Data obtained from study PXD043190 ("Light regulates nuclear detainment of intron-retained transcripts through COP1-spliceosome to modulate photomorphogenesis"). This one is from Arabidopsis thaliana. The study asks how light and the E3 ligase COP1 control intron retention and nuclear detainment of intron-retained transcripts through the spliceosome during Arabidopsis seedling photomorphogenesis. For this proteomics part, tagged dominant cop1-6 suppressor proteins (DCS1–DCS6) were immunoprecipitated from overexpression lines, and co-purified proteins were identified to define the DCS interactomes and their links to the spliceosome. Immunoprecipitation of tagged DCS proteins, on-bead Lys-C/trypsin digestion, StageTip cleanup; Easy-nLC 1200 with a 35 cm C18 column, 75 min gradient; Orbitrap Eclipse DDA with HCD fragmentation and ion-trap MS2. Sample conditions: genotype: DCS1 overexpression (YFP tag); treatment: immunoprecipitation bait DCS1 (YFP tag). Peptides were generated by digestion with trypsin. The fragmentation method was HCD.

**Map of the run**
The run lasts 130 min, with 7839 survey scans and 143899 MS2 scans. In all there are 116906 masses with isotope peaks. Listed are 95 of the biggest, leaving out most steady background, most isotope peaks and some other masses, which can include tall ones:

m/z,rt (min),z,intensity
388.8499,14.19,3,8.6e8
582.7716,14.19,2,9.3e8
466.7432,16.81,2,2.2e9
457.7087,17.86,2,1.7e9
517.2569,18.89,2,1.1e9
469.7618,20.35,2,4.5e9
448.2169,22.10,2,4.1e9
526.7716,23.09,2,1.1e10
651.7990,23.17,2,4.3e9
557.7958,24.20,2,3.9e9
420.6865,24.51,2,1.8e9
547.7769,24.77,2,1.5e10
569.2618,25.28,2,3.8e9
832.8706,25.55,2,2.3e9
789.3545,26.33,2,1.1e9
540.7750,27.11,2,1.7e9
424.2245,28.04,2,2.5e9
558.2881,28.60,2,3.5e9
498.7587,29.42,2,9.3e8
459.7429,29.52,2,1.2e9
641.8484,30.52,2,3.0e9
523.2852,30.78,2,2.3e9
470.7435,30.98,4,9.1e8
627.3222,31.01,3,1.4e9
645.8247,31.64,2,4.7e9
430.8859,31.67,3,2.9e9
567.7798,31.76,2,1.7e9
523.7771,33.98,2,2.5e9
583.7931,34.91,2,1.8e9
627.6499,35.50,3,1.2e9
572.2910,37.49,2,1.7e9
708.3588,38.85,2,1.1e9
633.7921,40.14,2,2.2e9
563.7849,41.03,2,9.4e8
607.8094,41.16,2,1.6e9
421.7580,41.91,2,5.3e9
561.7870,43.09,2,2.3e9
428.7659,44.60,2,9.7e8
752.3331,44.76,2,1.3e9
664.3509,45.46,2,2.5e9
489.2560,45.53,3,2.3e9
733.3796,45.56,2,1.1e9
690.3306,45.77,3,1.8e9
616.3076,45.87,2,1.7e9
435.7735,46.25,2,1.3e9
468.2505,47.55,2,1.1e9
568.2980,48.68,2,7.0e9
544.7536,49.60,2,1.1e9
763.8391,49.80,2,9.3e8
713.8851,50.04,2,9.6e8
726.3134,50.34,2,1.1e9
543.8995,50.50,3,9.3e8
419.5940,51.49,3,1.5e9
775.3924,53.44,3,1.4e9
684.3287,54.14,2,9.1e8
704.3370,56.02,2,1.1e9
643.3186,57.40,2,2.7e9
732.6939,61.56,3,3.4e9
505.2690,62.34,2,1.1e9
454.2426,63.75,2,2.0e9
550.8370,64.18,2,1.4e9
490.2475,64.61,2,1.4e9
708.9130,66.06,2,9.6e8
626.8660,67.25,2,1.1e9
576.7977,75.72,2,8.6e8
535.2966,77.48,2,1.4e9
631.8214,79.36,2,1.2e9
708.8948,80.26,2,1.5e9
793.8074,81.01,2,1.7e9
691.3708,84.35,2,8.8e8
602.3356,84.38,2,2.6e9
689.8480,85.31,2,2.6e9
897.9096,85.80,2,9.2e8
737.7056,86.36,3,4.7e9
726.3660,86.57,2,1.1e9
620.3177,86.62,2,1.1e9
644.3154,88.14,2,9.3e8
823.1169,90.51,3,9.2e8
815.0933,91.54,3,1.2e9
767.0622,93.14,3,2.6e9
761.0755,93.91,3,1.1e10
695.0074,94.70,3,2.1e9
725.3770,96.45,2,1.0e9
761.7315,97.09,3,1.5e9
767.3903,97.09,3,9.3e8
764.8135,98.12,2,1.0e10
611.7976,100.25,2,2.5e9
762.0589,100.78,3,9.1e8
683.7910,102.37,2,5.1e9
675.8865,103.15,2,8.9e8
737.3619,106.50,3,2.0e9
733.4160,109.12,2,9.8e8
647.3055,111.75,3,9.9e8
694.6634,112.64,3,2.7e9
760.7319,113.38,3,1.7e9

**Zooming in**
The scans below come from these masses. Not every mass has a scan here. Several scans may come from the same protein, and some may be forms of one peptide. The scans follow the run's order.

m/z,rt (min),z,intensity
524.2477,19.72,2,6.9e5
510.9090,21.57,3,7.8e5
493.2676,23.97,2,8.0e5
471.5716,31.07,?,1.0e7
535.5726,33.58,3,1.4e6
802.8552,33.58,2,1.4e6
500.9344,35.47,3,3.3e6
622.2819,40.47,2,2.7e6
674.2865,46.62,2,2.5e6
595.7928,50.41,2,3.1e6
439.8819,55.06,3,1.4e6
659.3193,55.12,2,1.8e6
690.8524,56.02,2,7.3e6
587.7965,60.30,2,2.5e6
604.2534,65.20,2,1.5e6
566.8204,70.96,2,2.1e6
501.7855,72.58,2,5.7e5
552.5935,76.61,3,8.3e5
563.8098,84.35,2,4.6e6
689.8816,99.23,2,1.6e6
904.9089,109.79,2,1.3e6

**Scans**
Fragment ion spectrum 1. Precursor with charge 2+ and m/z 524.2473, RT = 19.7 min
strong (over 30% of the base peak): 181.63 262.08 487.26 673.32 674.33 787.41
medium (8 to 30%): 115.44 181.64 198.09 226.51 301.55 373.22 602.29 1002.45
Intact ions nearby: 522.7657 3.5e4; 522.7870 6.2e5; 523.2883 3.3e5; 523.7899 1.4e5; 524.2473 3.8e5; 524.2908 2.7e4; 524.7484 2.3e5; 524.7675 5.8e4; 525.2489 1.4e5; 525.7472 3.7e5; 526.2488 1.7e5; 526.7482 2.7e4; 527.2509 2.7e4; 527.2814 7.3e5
Fragment ions:
198.09  b2-CH4SO
262.08  b2
373.22  y3
487.26  y4
602.29  y5
673.32  y6
Best match: M(+15.99)NLADNPTR
Assignment confidence: 0.99
Protein: Ribulose bisphosphate carboxylase/oxygenase activase, chloroplastic (At1g73110, A0A5S9WTY3)

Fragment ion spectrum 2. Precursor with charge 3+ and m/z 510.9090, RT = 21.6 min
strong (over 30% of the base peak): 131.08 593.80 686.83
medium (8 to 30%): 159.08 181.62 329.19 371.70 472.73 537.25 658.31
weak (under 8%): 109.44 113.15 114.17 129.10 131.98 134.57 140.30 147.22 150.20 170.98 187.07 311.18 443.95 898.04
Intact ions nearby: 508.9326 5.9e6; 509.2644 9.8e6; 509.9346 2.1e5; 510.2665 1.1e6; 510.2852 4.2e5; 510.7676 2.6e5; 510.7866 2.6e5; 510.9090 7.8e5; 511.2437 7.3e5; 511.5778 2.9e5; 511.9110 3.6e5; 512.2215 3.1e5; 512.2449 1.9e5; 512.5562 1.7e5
Fragment ions:
131.08  a2
159.08  b2
187.07  int GE
311.18  y3-H2O
329.19  y3
371.70  y7^2
472.73  y9^2
537.25  b11^2
593.80  y11^2
658.31  y12^2
686.83  y13^2
Best match: SAGELESDRAGEPGR
Assignment confidence: 0.99
Protein: Ribulose bisphosphate carboxylase/oxygenase activase, chloroplastic (At1g73110, A0A5S9WTY3)

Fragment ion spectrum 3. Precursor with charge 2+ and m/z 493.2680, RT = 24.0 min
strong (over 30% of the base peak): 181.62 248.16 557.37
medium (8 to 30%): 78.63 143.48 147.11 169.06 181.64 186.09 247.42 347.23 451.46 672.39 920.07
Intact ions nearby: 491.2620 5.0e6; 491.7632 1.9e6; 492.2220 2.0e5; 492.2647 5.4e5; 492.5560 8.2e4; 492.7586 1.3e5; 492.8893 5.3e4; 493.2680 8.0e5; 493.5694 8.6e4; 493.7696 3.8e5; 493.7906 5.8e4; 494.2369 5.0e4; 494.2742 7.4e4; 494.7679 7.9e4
Fragment ions:
147.11  y1
169.06  b2-NH3
186.09  b2
248.16  y2
347.23  y3
557.37  y5
672.39  y6
Best match: ANQDPLVTK
Assignment confidence: 0.99
Protein: Superoxide dismutase [Mn] 1, mitochondrial (MSD1, O81235) (or a close relative)

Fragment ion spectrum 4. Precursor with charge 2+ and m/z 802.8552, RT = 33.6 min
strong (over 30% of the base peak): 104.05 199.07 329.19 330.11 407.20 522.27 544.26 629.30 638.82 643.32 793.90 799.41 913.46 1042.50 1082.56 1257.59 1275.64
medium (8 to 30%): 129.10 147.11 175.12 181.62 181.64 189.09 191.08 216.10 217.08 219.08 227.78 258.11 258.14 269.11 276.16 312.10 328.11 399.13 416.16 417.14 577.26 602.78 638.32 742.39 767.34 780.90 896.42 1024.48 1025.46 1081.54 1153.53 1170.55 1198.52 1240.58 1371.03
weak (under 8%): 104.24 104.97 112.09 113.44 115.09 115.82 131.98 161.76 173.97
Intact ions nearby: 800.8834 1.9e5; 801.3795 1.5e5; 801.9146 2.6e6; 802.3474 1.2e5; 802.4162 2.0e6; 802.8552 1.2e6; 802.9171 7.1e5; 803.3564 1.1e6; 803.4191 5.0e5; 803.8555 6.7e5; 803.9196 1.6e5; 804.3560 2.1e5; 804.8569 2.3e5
Fragment ions:
104.05  immonium M
129.10  y1-H2O
147.11  y1
189.09  a2
191.08  int SM-CO
199.07  b2-H2O
216.10  int SQ
217.08  b2
219.08  int SM
258.11  int QE
258.14  y2-H2O
269.11  int HM
276.16  y2
330.11  b3-H2O
407.20  y3
417.14  b4-H2O
544.26  y4
577.26  y10-NH3^2
629.30  y11^2
643.32  y5
742.39  y6
799.41  y7
913.46  y8
1024.48  y9-H2O
1042.50  y9
1153.53  y10-NH3
1170.55  y10
1198.52  b11
1257.59  y11
Best match: ESMSQENGVVHMEK
Assignment confidence: 0.99
Protein: Protein LIKE EARLY STARVATION, chloroplastic (LESV, Q5EAH9)

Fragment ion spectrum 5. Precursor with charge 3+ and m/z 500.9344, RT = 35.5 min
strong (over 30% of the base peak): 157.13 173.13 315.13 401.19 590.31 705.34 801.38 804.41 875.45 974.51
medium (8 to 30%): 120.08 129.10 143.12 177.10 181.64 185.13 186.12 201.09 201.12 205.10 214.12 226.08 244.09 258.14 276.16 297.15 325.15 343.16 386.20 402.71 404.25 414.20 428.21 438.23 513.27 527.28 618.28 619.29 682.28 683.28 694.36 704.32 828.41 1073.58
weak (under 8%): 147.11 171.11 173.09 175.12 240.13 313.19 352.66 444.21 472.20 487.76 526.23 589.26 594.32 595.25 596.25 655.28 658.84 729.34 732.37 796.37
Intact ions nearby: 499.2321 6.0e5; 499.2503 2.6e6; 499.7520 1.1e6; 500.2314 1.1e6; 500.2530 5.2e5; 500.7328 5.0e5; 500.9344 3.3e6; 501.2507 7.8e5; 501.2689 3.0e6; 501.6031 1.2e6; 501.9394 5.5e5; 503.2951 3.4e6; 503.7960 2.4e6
Fragment ions:
129.10  y1-H2O
143.12  int VA-CO
147.11  y1
157.13  a2
171.11  int VA
173.09  int AE-CO
185.13  b2
186.12  int NV-CO
201.09  int AE
214.12  int NV
226.08  int EN-H2O
244.09  int EN
258.14  y2-H2O
276.16  y2
313.19  int NVV
315.13  int AEN
325.15  int ENV-H2O
343.16  int ENV
402.71  y7^2
404.25  y3
414.20  int AENV
428.21  b4
438.23  y8^2
444.21  int GEKE
487.76  y9^2
527.28  b5
590.31  y5
594.32  y11^2
658.84  y12^2
694.36  y13^2
705.34  y6
804.41  y7
875.45  y8
974.51  y9
1073.58  y10
Best match: IAENVVAVDGEKEK
Assignment confidence: 0.99
Protein: Protein LIKE EARLY STARVATION, chloroplastic (LESV, Q5EAH9)

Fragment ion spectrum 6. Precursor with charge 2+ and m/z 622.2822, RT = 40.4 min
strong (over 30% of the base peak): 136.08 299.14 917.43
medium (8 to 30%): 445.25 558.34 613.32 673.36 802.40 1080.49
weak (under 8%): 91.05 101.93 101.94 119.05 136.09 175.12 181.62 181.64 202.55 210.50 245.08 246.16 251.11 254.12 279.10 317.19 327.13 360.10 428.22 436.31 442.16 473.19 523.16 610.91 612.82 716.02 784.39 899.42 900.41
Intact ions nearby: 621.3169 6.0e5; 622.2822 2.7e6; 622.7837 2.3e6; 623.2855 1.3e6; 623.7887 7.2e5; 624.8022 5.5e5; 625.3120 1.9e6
Fragment ions:
136.08  immonium Y
175.12  y1
245.08  int DE
246.16  y2
279.10  int YD
299.14  a2
317.19  y3
327.13  b2
360.10  int DED
428.22  y4-NH3
442.16  b3
445.25  y4
473.19  int DEDL
558.34  y5
673.36  y6
784.39  y7-H2O
802.40  y7
899.42  y8-H2O
900.41  y8-NH3
917.43  y8
1080.49  y9
Best match: YYDEDLQAAR
Assignment confidence: 0.99
Protein: Protein NCA1 (NCA1, Q9M2V1)

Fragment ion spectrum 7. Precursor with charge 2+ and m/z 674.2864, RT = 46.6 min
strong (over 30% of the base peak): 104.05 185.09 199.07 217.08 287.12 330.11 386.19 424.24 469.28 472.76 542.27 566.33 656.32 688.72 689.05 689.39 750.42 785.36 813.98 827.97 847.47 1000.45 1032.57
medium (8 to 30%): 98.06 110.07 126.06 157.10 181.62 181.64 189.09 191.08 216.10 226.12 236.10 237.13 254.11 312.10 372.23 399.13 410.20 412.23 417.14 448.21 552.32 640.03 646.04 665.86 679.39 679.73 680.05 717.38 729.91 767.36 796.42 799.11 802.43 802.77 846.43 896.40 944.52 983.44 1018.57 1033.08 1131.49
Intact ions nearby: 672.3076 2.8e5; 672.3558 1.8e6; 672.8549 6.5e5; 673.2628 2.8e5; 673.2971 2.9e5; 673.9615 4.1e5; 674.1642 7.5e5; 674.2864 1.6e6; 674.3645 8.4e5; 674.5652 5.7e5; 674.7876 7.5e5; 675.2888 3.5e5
Compared with scan 4, this peptide measures about 257.14 Da lighter. The peaks in common include that scan's b2. Moved by the same mass: scan 4's y4 to 287.12 (y2 here), y5 to 386.19 (y3 here), y7 to 542.27 (y5 here), y8 to 656.32 (y6 here), y9 to 785.36 (y7 here).
Fragment ions:
104.05  immonium M
110.07  immonium H
189.09  a2
199.07  b2-H2O
217.08  b2
287.12  y2
330.11  b3-H2O
386.19  y3
417.14  b4-H2O
448.21  y8-H2O^2
542.27  y5
656.32  y6
785.36  y7
896.40  y8-NH3
1000.45  y9
1131.49  y10
Best match: ESMSQENGVVHM
Assignment confidence: 0.99
Protein: Protein LIKE EARLY STARVATION, chloroplastic (LESV, Q5EAH9)

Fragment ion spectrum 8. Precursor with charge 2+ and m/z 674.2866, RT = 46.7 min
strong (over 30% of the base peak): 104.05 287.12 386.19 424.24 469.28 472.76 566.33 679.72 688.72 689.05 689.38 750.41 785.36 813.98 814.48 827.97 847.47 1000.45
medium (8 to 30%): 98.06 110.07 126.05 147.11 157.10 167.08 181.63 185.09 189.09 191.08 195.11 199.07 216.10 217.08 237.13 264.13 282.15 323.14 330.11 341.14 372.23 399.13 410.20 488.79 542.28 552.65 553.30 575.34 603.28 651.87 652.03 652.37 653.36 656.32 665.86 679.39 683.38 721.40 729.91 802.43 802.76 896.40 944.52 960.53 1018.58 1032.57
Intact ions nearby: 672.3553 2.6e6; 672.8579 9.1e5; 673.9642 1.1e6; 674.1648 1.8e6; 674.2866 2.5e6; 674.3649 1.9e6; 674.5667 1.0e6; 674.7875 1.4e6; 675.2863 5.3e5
Same precursor as scan 7 and at about the same time. Recurring here: that scan's b2, y2, y3, y5, y6, y7 and y9.
Fragment ions:
104.05  immonium M
110.07  immonium H
189.09  a2
199.07  b2-H2O
217.08  b2
287.12  y2
330.11  b3-H2O
386.19  y3
542.28  y5
656.32  y6
785.36  y7
896.40  y8-NH3
1000.45  y9
Best match: ESMSQENGVVHM
Assignment confidence: 0.99
Protein: Protein LIKE EARLY STARVATION, chloroplastic (LESV, Q5EAH9)

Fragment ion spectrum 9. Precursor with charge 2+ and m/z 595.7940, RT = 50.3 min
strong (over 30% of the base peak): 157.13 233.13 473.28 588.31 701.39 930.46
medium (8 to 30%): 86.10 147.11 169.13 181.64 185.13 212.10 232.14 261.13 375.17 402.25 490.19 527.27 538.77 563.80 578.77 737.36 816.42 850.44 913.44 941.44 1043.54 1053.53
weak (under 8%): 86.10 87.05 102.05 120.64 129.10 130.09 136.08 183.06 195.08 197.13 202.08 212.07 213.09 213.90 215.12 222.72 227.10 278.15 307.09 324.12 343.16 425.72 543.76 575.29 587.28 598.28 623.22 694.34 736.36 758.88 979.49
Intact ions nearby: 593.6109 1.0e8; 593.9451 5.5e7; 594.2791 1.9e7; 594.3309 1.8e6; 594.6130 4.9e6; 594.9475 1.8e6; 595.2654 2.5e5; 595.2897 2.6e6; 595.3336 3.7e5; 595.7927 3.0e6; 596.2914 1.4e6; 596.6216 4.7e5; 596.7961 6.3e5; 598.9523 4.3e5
Fragment ions:
86.10  immonium L/I
87.05  immonium N
197.13  b2-CH4SO
232.14  y2
233.13  a2
261.13  b2
343.16  int IND
375.17  b3
402.25  y4
473.28  y5
490.19  b4
563.80  precursor-CH4SO^2
587.28  precursor-NH3^2
588.31  y6
701.39  y7
816.42  y8
913.44  y9-NH3
930.46  y9
941.44  b9-H2O
1043.54  y10
Best match: M(+15.99)INDIDAGLGR
Assignment confidence: 0.99
Protein: Ribulose bisphosphate carboxylase/oxygenase activase, chloroplastic (At1g73110, A0A5S9WTY3)

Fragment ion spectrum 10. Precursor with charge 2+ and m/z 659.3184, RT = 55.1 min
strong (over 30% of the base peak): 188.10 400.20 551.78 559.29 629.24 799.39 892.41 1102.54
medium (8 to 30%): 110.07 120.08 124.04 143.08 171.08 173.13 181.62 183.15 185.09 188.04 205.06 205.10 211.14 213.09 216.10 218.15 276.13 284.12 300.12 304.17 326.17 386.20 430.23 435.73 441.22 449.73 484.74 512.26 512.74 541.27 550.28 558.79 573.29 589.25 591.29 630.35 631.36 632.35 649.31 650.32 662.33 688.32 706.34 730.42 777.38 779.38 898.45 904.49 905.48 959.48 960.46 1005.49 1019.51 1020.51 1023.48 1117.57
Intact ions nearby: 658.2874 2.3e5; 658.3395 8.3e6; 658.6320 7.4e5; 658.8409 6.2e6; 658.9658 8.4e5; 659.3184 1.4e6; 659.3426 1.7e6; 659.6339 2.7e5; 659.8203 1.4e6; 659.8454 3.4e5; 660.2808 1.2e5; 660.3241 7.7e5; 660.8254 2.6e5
Fragment ions:
110.07  immonium H
188.10  a2
205.10  y1
216.10  b2
304.17  y2
326.17  int PLD
441.22  y3
512.26  y4
541.27  b5
551.78  y10^2
591.29  int PLDAGH
650.32  precursor-H2O^2
706.34  y6
777.38  y7
892.41  y8
1005.49  y9
1102.54  y10
Best match: NTPLDAGHAHVW
Assignment confidence: 0.99
Protein: Protein LIKE EARLY STARVATION, chloroplastic (LESV, Q5EAH9)

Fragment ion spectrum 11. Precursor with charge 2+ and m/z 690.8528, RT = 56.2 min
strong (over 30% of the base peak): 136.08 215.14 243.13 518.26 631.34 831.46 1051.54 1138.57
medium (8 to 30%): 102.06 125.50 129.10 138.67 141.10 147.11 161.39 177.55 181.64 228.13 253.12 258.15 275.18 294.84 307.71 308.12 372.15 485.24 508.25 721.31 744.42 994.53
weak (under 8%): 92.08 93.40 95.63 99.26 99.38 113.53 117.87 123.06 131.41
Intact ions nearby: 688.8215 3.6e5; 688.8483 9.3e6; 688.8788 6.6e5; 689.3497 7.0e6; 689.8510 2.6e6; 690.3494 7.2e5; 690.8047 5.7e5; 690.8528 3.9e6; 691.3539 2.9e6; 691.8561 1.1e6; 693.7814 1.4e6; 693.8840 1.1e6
Fragment ions:
102.06  immonium E
129.10  y1-H2O
136.08  immonium Y
147.11  y1
215.14  a2
228.13  int IN
243.13  b2
258.15  y2-NH3
275.18  y2
308.12  int SGY
372.15  int NEQ
485.24  int INEQ
518.26  y4
631.34  y5
744.42  y6
831.46  y7
994.53  y8
1051.54  y9
1138.57  y10
Best match: LESGYSLINEQK
Assignment confidence: 0.99
Protein: Ribulose bisphosphate carboxylase/oxygenase activase, chloroplastic (At1g73110, A0A5S9WTY3)

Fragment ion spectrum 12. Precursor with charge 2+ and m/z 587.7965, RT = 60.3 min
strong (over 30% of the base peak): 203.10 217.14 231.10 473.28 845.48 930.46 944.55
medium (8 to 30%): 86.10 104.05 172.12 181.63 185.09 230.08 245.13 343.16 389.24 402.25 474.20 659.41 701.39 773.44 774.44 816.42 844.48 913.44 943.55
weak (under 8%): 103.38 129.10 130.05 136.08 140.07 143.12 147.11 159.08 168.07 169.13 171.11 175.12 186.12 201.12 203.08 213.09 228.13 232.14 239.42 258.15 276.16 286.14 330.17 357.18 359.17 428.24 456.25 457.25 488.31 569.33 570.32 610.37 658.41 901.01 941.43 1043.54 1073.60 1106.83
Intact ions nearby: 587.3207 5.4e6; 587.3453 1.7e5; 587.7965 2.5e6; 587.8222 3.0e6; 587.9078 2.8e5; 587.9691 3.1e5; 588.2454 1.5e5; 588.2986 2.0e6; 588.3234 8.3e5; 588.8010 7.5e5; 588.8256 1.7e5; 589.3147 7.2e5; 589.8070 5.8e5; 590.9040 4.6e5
Compared with scan 9, this peptide measures about 15.99 Da lighter. The peaks in common include scan 9's y2, y4, y5, y7, y8, y9 and y10. Moved by the same mass: that scan's b2 to 245.13, b3 to 359.17, b4 to 474.20.
Fragment ions:
86.10  immonium L/I
104.05  immonium M
143.12  int GL-CO
171.11  int GL
175.12  y1
217.14  a2
228.13  int IN
230.08  int ND
232.14  y2
245.13  b2
343.16  int IND
357.18  int IDAG
359.17  b3
402.25  y4
473.28  y5
474.20  b4
701.39  y7
816.42  y8
913.44  y9-NH3
930.46  y9
1043.54  y10
Best match: MINDIDAGLGR
Assignment confidence: 0.99
Protein: Ribulose bisphosphate carboxylase/oxygenase activase, chloroplastic (At1g73110, A0A5S9WTY3)

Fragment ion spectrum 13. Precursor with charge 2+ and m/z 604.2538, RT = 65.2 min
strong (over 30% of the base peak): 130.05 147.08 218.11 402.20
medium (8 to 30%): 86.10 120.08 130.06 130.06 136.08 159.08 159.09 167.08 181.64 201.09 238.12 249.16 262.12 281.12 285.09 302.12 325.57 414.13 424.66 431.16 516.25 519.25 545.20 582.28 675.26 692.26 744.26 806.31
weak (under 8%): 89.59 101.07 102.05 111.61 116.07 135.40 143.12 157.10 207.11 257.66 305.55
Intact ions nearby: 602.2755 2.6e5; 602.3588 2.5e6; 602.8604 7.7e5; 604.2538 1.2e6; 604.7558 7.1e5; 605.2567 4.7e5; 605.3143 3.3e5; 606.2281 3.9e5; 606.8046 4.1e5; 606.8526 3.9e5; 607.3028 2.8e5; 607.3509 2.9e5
Fragment ions:
101.07  immonium Q
102.05  immonium E
120.08  immonium F
130.05  y1-NH3
147.08  y1
159.08  int SA
159.09  immonium W
201.09  y2-NH3
218.11  y2
262.12  int NF
302.12  b2
402.20  y4
431.16  b3
516.25  y5
545.20  b4
692.26  b5
806.31  b6
Best match: WDENFNPSAQ
Assignment confidence: 0.99
Protein: Protein LIKE EARLY STARVATION, chloroplastic (LESV, Q5EAH9)

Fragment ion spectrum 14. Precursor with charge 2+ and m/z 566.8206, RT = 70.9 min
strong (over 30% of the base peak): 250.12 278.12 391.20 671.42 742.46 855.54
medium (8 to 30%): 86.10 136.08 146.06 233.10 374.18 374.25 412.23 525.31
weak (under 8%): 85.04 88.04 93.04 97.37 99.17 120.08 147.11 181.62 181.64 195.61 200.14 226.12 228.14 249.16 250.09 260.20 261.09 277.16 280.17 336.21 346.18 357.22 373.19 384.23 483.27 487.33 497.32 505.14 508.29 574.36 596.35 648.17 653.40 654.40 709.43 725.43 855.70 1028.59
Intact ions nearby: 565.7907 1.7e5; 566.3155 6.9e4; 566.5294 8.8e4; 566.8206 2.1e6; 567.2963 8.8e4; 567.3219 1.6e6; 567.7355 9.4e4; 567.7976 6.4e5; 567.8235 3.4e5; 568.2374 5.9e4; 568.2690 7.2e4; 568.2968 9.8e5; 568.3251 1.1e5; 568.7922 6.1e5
Fragment ions:
86.10  immonium L/I
136.08  immonium Y
147.11  y1
228.14  int LN
249.16  int YL-CO
250.12  a2
260.20  y2
261.09  b2-NH3
277.16  int YL
278.12  b2
336.21  y6^2
357.22  y3-NH3
373.19  b3-H2O
374.18  b3-NH3
374.25  y3
391.20  b3
412.23  int PSLN
487.33  y4
525.31  int PSLNI
574.36  y5
653.40  y6-H2O
654.40  y6-NH3
671.42  y6
725.43  y7-NH3
742.46  y7
855.54  y8
Best match: NYLAPSLNIK
Assignment confidence: 0.99
Protein: Ribulose bisphosphate carboxylase/oxygenase activase, chloroplastic (At1g73110, A0A5S9WTY3)

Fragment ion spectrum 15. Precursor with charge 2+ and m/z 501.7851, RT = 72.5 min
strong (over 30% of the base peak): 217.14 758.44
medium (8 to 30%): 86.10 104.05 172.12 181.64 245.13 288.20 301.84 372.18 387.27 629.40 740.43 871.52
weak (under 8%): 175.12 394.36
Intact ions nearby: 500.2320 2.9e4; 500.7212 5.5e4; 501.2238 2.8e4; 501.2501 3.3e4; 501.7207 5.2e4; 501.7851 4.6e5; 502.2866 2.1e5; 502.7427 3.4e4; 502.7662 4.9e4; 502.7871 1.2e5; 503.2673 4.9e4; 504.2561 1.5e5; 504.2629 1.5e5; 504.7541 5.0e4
Fragment ions:
86.10  immonium L/I
104.05  immonium M
175.12  y1
217.14  a2
245.13  b2
288.20  y2
372.18  int LEE
387.27  y3
629.40  y5
740.43  y6-H2O
758.44  y6
871.52  y7
Best match: MLEEIVIR
Assignment confidence: 0.99
Protein: Octanoyltransferase LIP2p, chloroplastic (LIP2P, Q948J9)

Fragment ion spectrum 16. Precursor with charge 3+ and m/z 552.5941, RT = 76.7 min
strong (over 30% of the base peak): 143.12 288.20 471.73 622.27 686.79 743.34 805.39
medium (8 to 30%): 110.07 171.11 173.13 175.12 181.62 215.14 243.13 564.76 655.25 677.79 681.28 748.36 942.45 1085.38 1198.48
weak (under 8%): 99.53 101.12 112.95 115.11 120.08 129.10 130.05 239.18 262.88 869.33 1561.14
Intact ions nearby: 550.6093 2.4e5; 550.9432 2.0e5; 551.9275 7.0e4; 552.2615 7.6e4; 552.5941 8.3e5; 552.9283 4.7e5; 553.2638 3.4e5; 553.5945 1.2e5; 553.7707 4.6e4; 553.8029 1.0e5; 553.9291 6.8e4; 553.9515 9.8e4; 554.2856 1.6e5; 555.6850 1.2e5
Fragment ions:
110.07  immonium H
143.12  a2
171.11  b2
175.12  y1
215.14  int LE-CO
243.13  int LE
288.20  y2
471.73  y8^2
564.76  y10^2
622.27  y11^2
677.79  y12-H2O^2
686.79  y12^2
743.34  y13^2
748.36  y6
805.39  y7
942.45  y8
Best match: GLLEDGEHGMVDDLR
Assignment confidence: 0.99
Protein: Octanoyltransferase LIP2p, chloroplastic (LIP2P, Q948J9)

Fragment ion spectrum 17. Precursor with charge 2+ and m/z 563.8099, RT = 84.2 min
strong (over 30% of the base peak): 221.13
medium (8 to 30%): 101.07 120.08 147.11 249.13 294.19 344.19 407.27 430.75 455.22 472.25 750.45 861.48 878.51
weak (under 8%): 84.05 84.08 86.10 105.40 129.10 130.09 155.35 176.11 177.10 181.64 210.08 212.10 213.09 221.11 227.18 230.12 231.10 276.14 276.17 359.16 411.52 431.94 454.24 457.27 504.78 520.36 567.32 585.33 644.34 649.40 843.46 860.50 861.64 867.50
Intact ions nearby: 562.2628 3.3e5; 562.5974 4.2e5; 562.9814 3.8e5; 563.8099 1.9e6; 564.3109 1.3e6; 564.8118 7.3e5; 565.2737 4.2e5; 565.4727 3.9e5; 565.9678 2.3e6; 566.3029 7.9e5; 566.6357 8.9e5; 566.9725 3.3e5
Fragment ions:
84.05  immonium E-H2O
84.08  immonium K-NH3
86.10  immonium L/I
101.07  immonium Q
120.08  immonium F
129.10  y1-H2O
130.09  y1-NH3
147.11  y1
212.10  int QT-H2O
213.09  int TE-H2O
221.13  a2
227.18  int LI
230.12  int QT
231.10  int TE
249.13  b2
276.14  int FQ
276.17  y2-H2O
294.19  y2
344.19  int TEL
359.16  int QTE
407.27  y3
430.75  y7-H2O^2
457.27  int TELI
472.25  int QTEL
504.78  y8-NH3^2
520.36  y4
649.40  y5
750.45  y6
860.50  y7-H2O
861.48  y7-NH3
878.51  y7
Best match: TFQTELIFK
Assignment confidence: 0.99
Protein: Ribulose bisphosphate carboxylase/oxygenase activase, chloroplastic (At1g73110, A0A5S9WTY3)

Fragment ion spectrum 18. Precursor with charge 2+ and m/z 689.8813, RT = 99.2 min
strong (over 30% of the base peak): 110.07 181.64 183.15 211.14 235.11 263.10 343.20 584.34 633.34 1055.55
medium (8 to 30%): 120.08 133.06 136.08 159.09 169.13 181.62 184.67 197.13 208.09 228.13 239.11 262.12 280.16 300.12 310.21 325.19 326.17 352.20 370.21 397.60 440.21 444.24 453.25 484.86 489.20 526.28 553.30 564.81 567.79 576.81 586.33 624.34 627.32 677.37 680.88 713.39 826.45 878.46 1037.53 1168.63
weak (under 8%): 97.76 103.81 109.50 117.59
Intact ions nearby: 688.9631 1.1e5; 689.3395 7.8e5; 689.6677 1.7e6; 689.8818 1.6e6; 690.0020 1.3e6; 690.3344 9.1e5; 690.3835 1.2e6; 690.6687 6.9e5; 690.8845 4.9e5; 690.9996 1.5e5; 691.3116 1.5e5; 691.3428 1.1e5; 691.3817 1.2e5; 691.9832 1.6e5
Fragment ions:
110.07  immonium H
183.15  a2
211.14  b2
228.13  int LN
239.11  int TH
325.19  int PLN
352.20  y3-H2O
370.21  y3
440.21  int PLND
453.25  y4-H2O
553.30  b5
564.81  b10-H2O^2
584.34  y5
624.34  b11^2
633.34  y11^2
680.88  precursor-H2O^2
713.39  y6
1037.53  y9-H2O
1055.55  y9
1168.63  y10
Best match: LPLNDLEITHTL
Assignment confidence: 0.99
Protein: Protein NCA1 (NCA1, Q9M2V1)

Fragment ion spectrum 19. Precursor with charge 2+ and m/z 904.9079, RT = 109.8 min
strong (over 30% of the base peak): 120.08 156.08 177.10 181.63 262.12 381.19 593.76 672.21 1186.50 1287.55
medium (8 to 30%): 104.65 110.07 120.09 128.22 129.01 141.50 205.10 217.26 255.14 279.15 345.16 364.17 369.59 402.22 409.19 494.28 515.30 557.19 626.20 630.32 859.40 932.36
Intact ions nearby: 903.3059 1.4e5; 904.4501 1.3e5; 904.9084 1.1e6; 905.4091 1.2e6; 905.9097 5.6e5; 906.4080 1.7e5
Fragment ions:
110.07  immonium H
120.08  immonium F
156.08  y1
177.10  a2
205.10  b2
255.14  y2
262.12  b3
381.19  a4
402.22  y3
409.19  b4
515.30  y4
557.19  int PDDGGD
593.76  y11^2
630.32  y5
859.40  y8
1186.50  y11
1287.55  y12
Best match: GFGFITPDDGGDDLFVH
Assignment confidence: 0.99
Protein: Cold shock protein 2 (CSP2, Q41188)

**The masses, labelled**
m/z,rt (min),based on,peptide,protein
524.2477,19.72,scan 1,M(+15.99)NLADNPTR,"Ribulose bisphosphate carboxylase/oxygenase activase, chloroplastic (A0A5S9WTY3)"
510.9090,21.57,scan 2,SAGELESDRAGEPGR,"Ribulose bisphosphate carboxylase/oxygenase activase, chloroplastic (A0A5S9WTY3)"
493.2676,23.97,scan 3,ANQDPLVTK,MSD1 (or a close relative)
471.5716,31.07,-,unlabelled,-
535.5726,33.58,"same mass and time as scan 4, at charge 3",ESMSQENGVVHMEK,LESV
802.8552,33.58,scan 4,ESMSQENGVVHMEK,LESV
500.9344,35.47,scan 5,IAENVVAVDGEKEK,LESV
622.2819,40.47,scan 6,YYDEDLQAAR,NCA1
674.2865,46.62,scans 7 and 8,ESMSQENGVVHM,LESV
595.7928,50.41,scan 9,M(+15.99)INDIDAGLGR,"Ribulose bisphosphate carboxylase/oxygenase activase, chloroplastic (A0A5S9WTY3)"
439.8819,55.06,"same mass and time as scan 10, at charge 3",NTPLDAGHAHVW,LESV
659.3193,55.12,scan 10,NTPLDAGHAHVW,LESV
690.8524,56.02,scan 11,LESGYSLINEQK,"Ribulose bisphosphate carboxylase/oxygenase activase, chloroplastic (A0A5S9WTY3)"
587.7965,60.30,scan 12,MINDIDAGLGR,"Ribulose bisphosphate carboxylase/oxygenase activase, chloroplastic (A0A5S9WTY3)"
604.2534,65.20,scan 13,WDENFNPSAQ,LESV
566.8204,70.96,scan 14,NYLAPSLNIK,"Ribulose bisphosphate carboxylase/oxygenase activase, chloroplastic (A0A5S9WTY3)"
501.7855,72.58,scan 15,MLEEIVIR,LIP2P
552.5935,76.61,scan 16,GLLEDGEHGMVDDLR,LIP2P
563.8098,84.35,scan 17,TFQTELIFK,"Ribulose bisphosphate carboxylase/oxygenase activase, chloroplastic (A0A5S9WTY3)"
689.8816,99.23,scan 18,LPLNDLEITHTL,NCA1
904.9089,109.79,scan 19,GFGFITPDDGGDDLFVH,CSP2

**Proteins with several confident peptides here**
- Scans 1, 2, 9, 11, 12, 14 and 17: 6 peptides of Ribulose bisphosphate carboxylase/oxygenase activase, chloroplastic (At1g73110, A0A5S9WTY3). These scans cover residues 153-162, 178-186, 196-210, 233-243, 261-269 and 404-415 of its 432 residues.
- Scans 4, 5, 7, 8, 10 and 13: 5 peptides of Protein LIKE EARLY STARVATION, chloroplastic (LESV, Q5EAH9). These scans cover residues 85-98, 386-399, 440-451 and 488-497 of its 578 residues.
- Scans 6 and 18: 2 peptides of Protein NCA1 (NCA1, Q9M2V1). These scans cover residues 280-291 and 303-312 of its 405 residues.
- Scans 15 and 16: 2 peptides of Octanoyltransferase LIP2p, chloroplastic (LIP2P, Q948J9). These scans cover residues 154-161 and 232-246 of its 278 residues.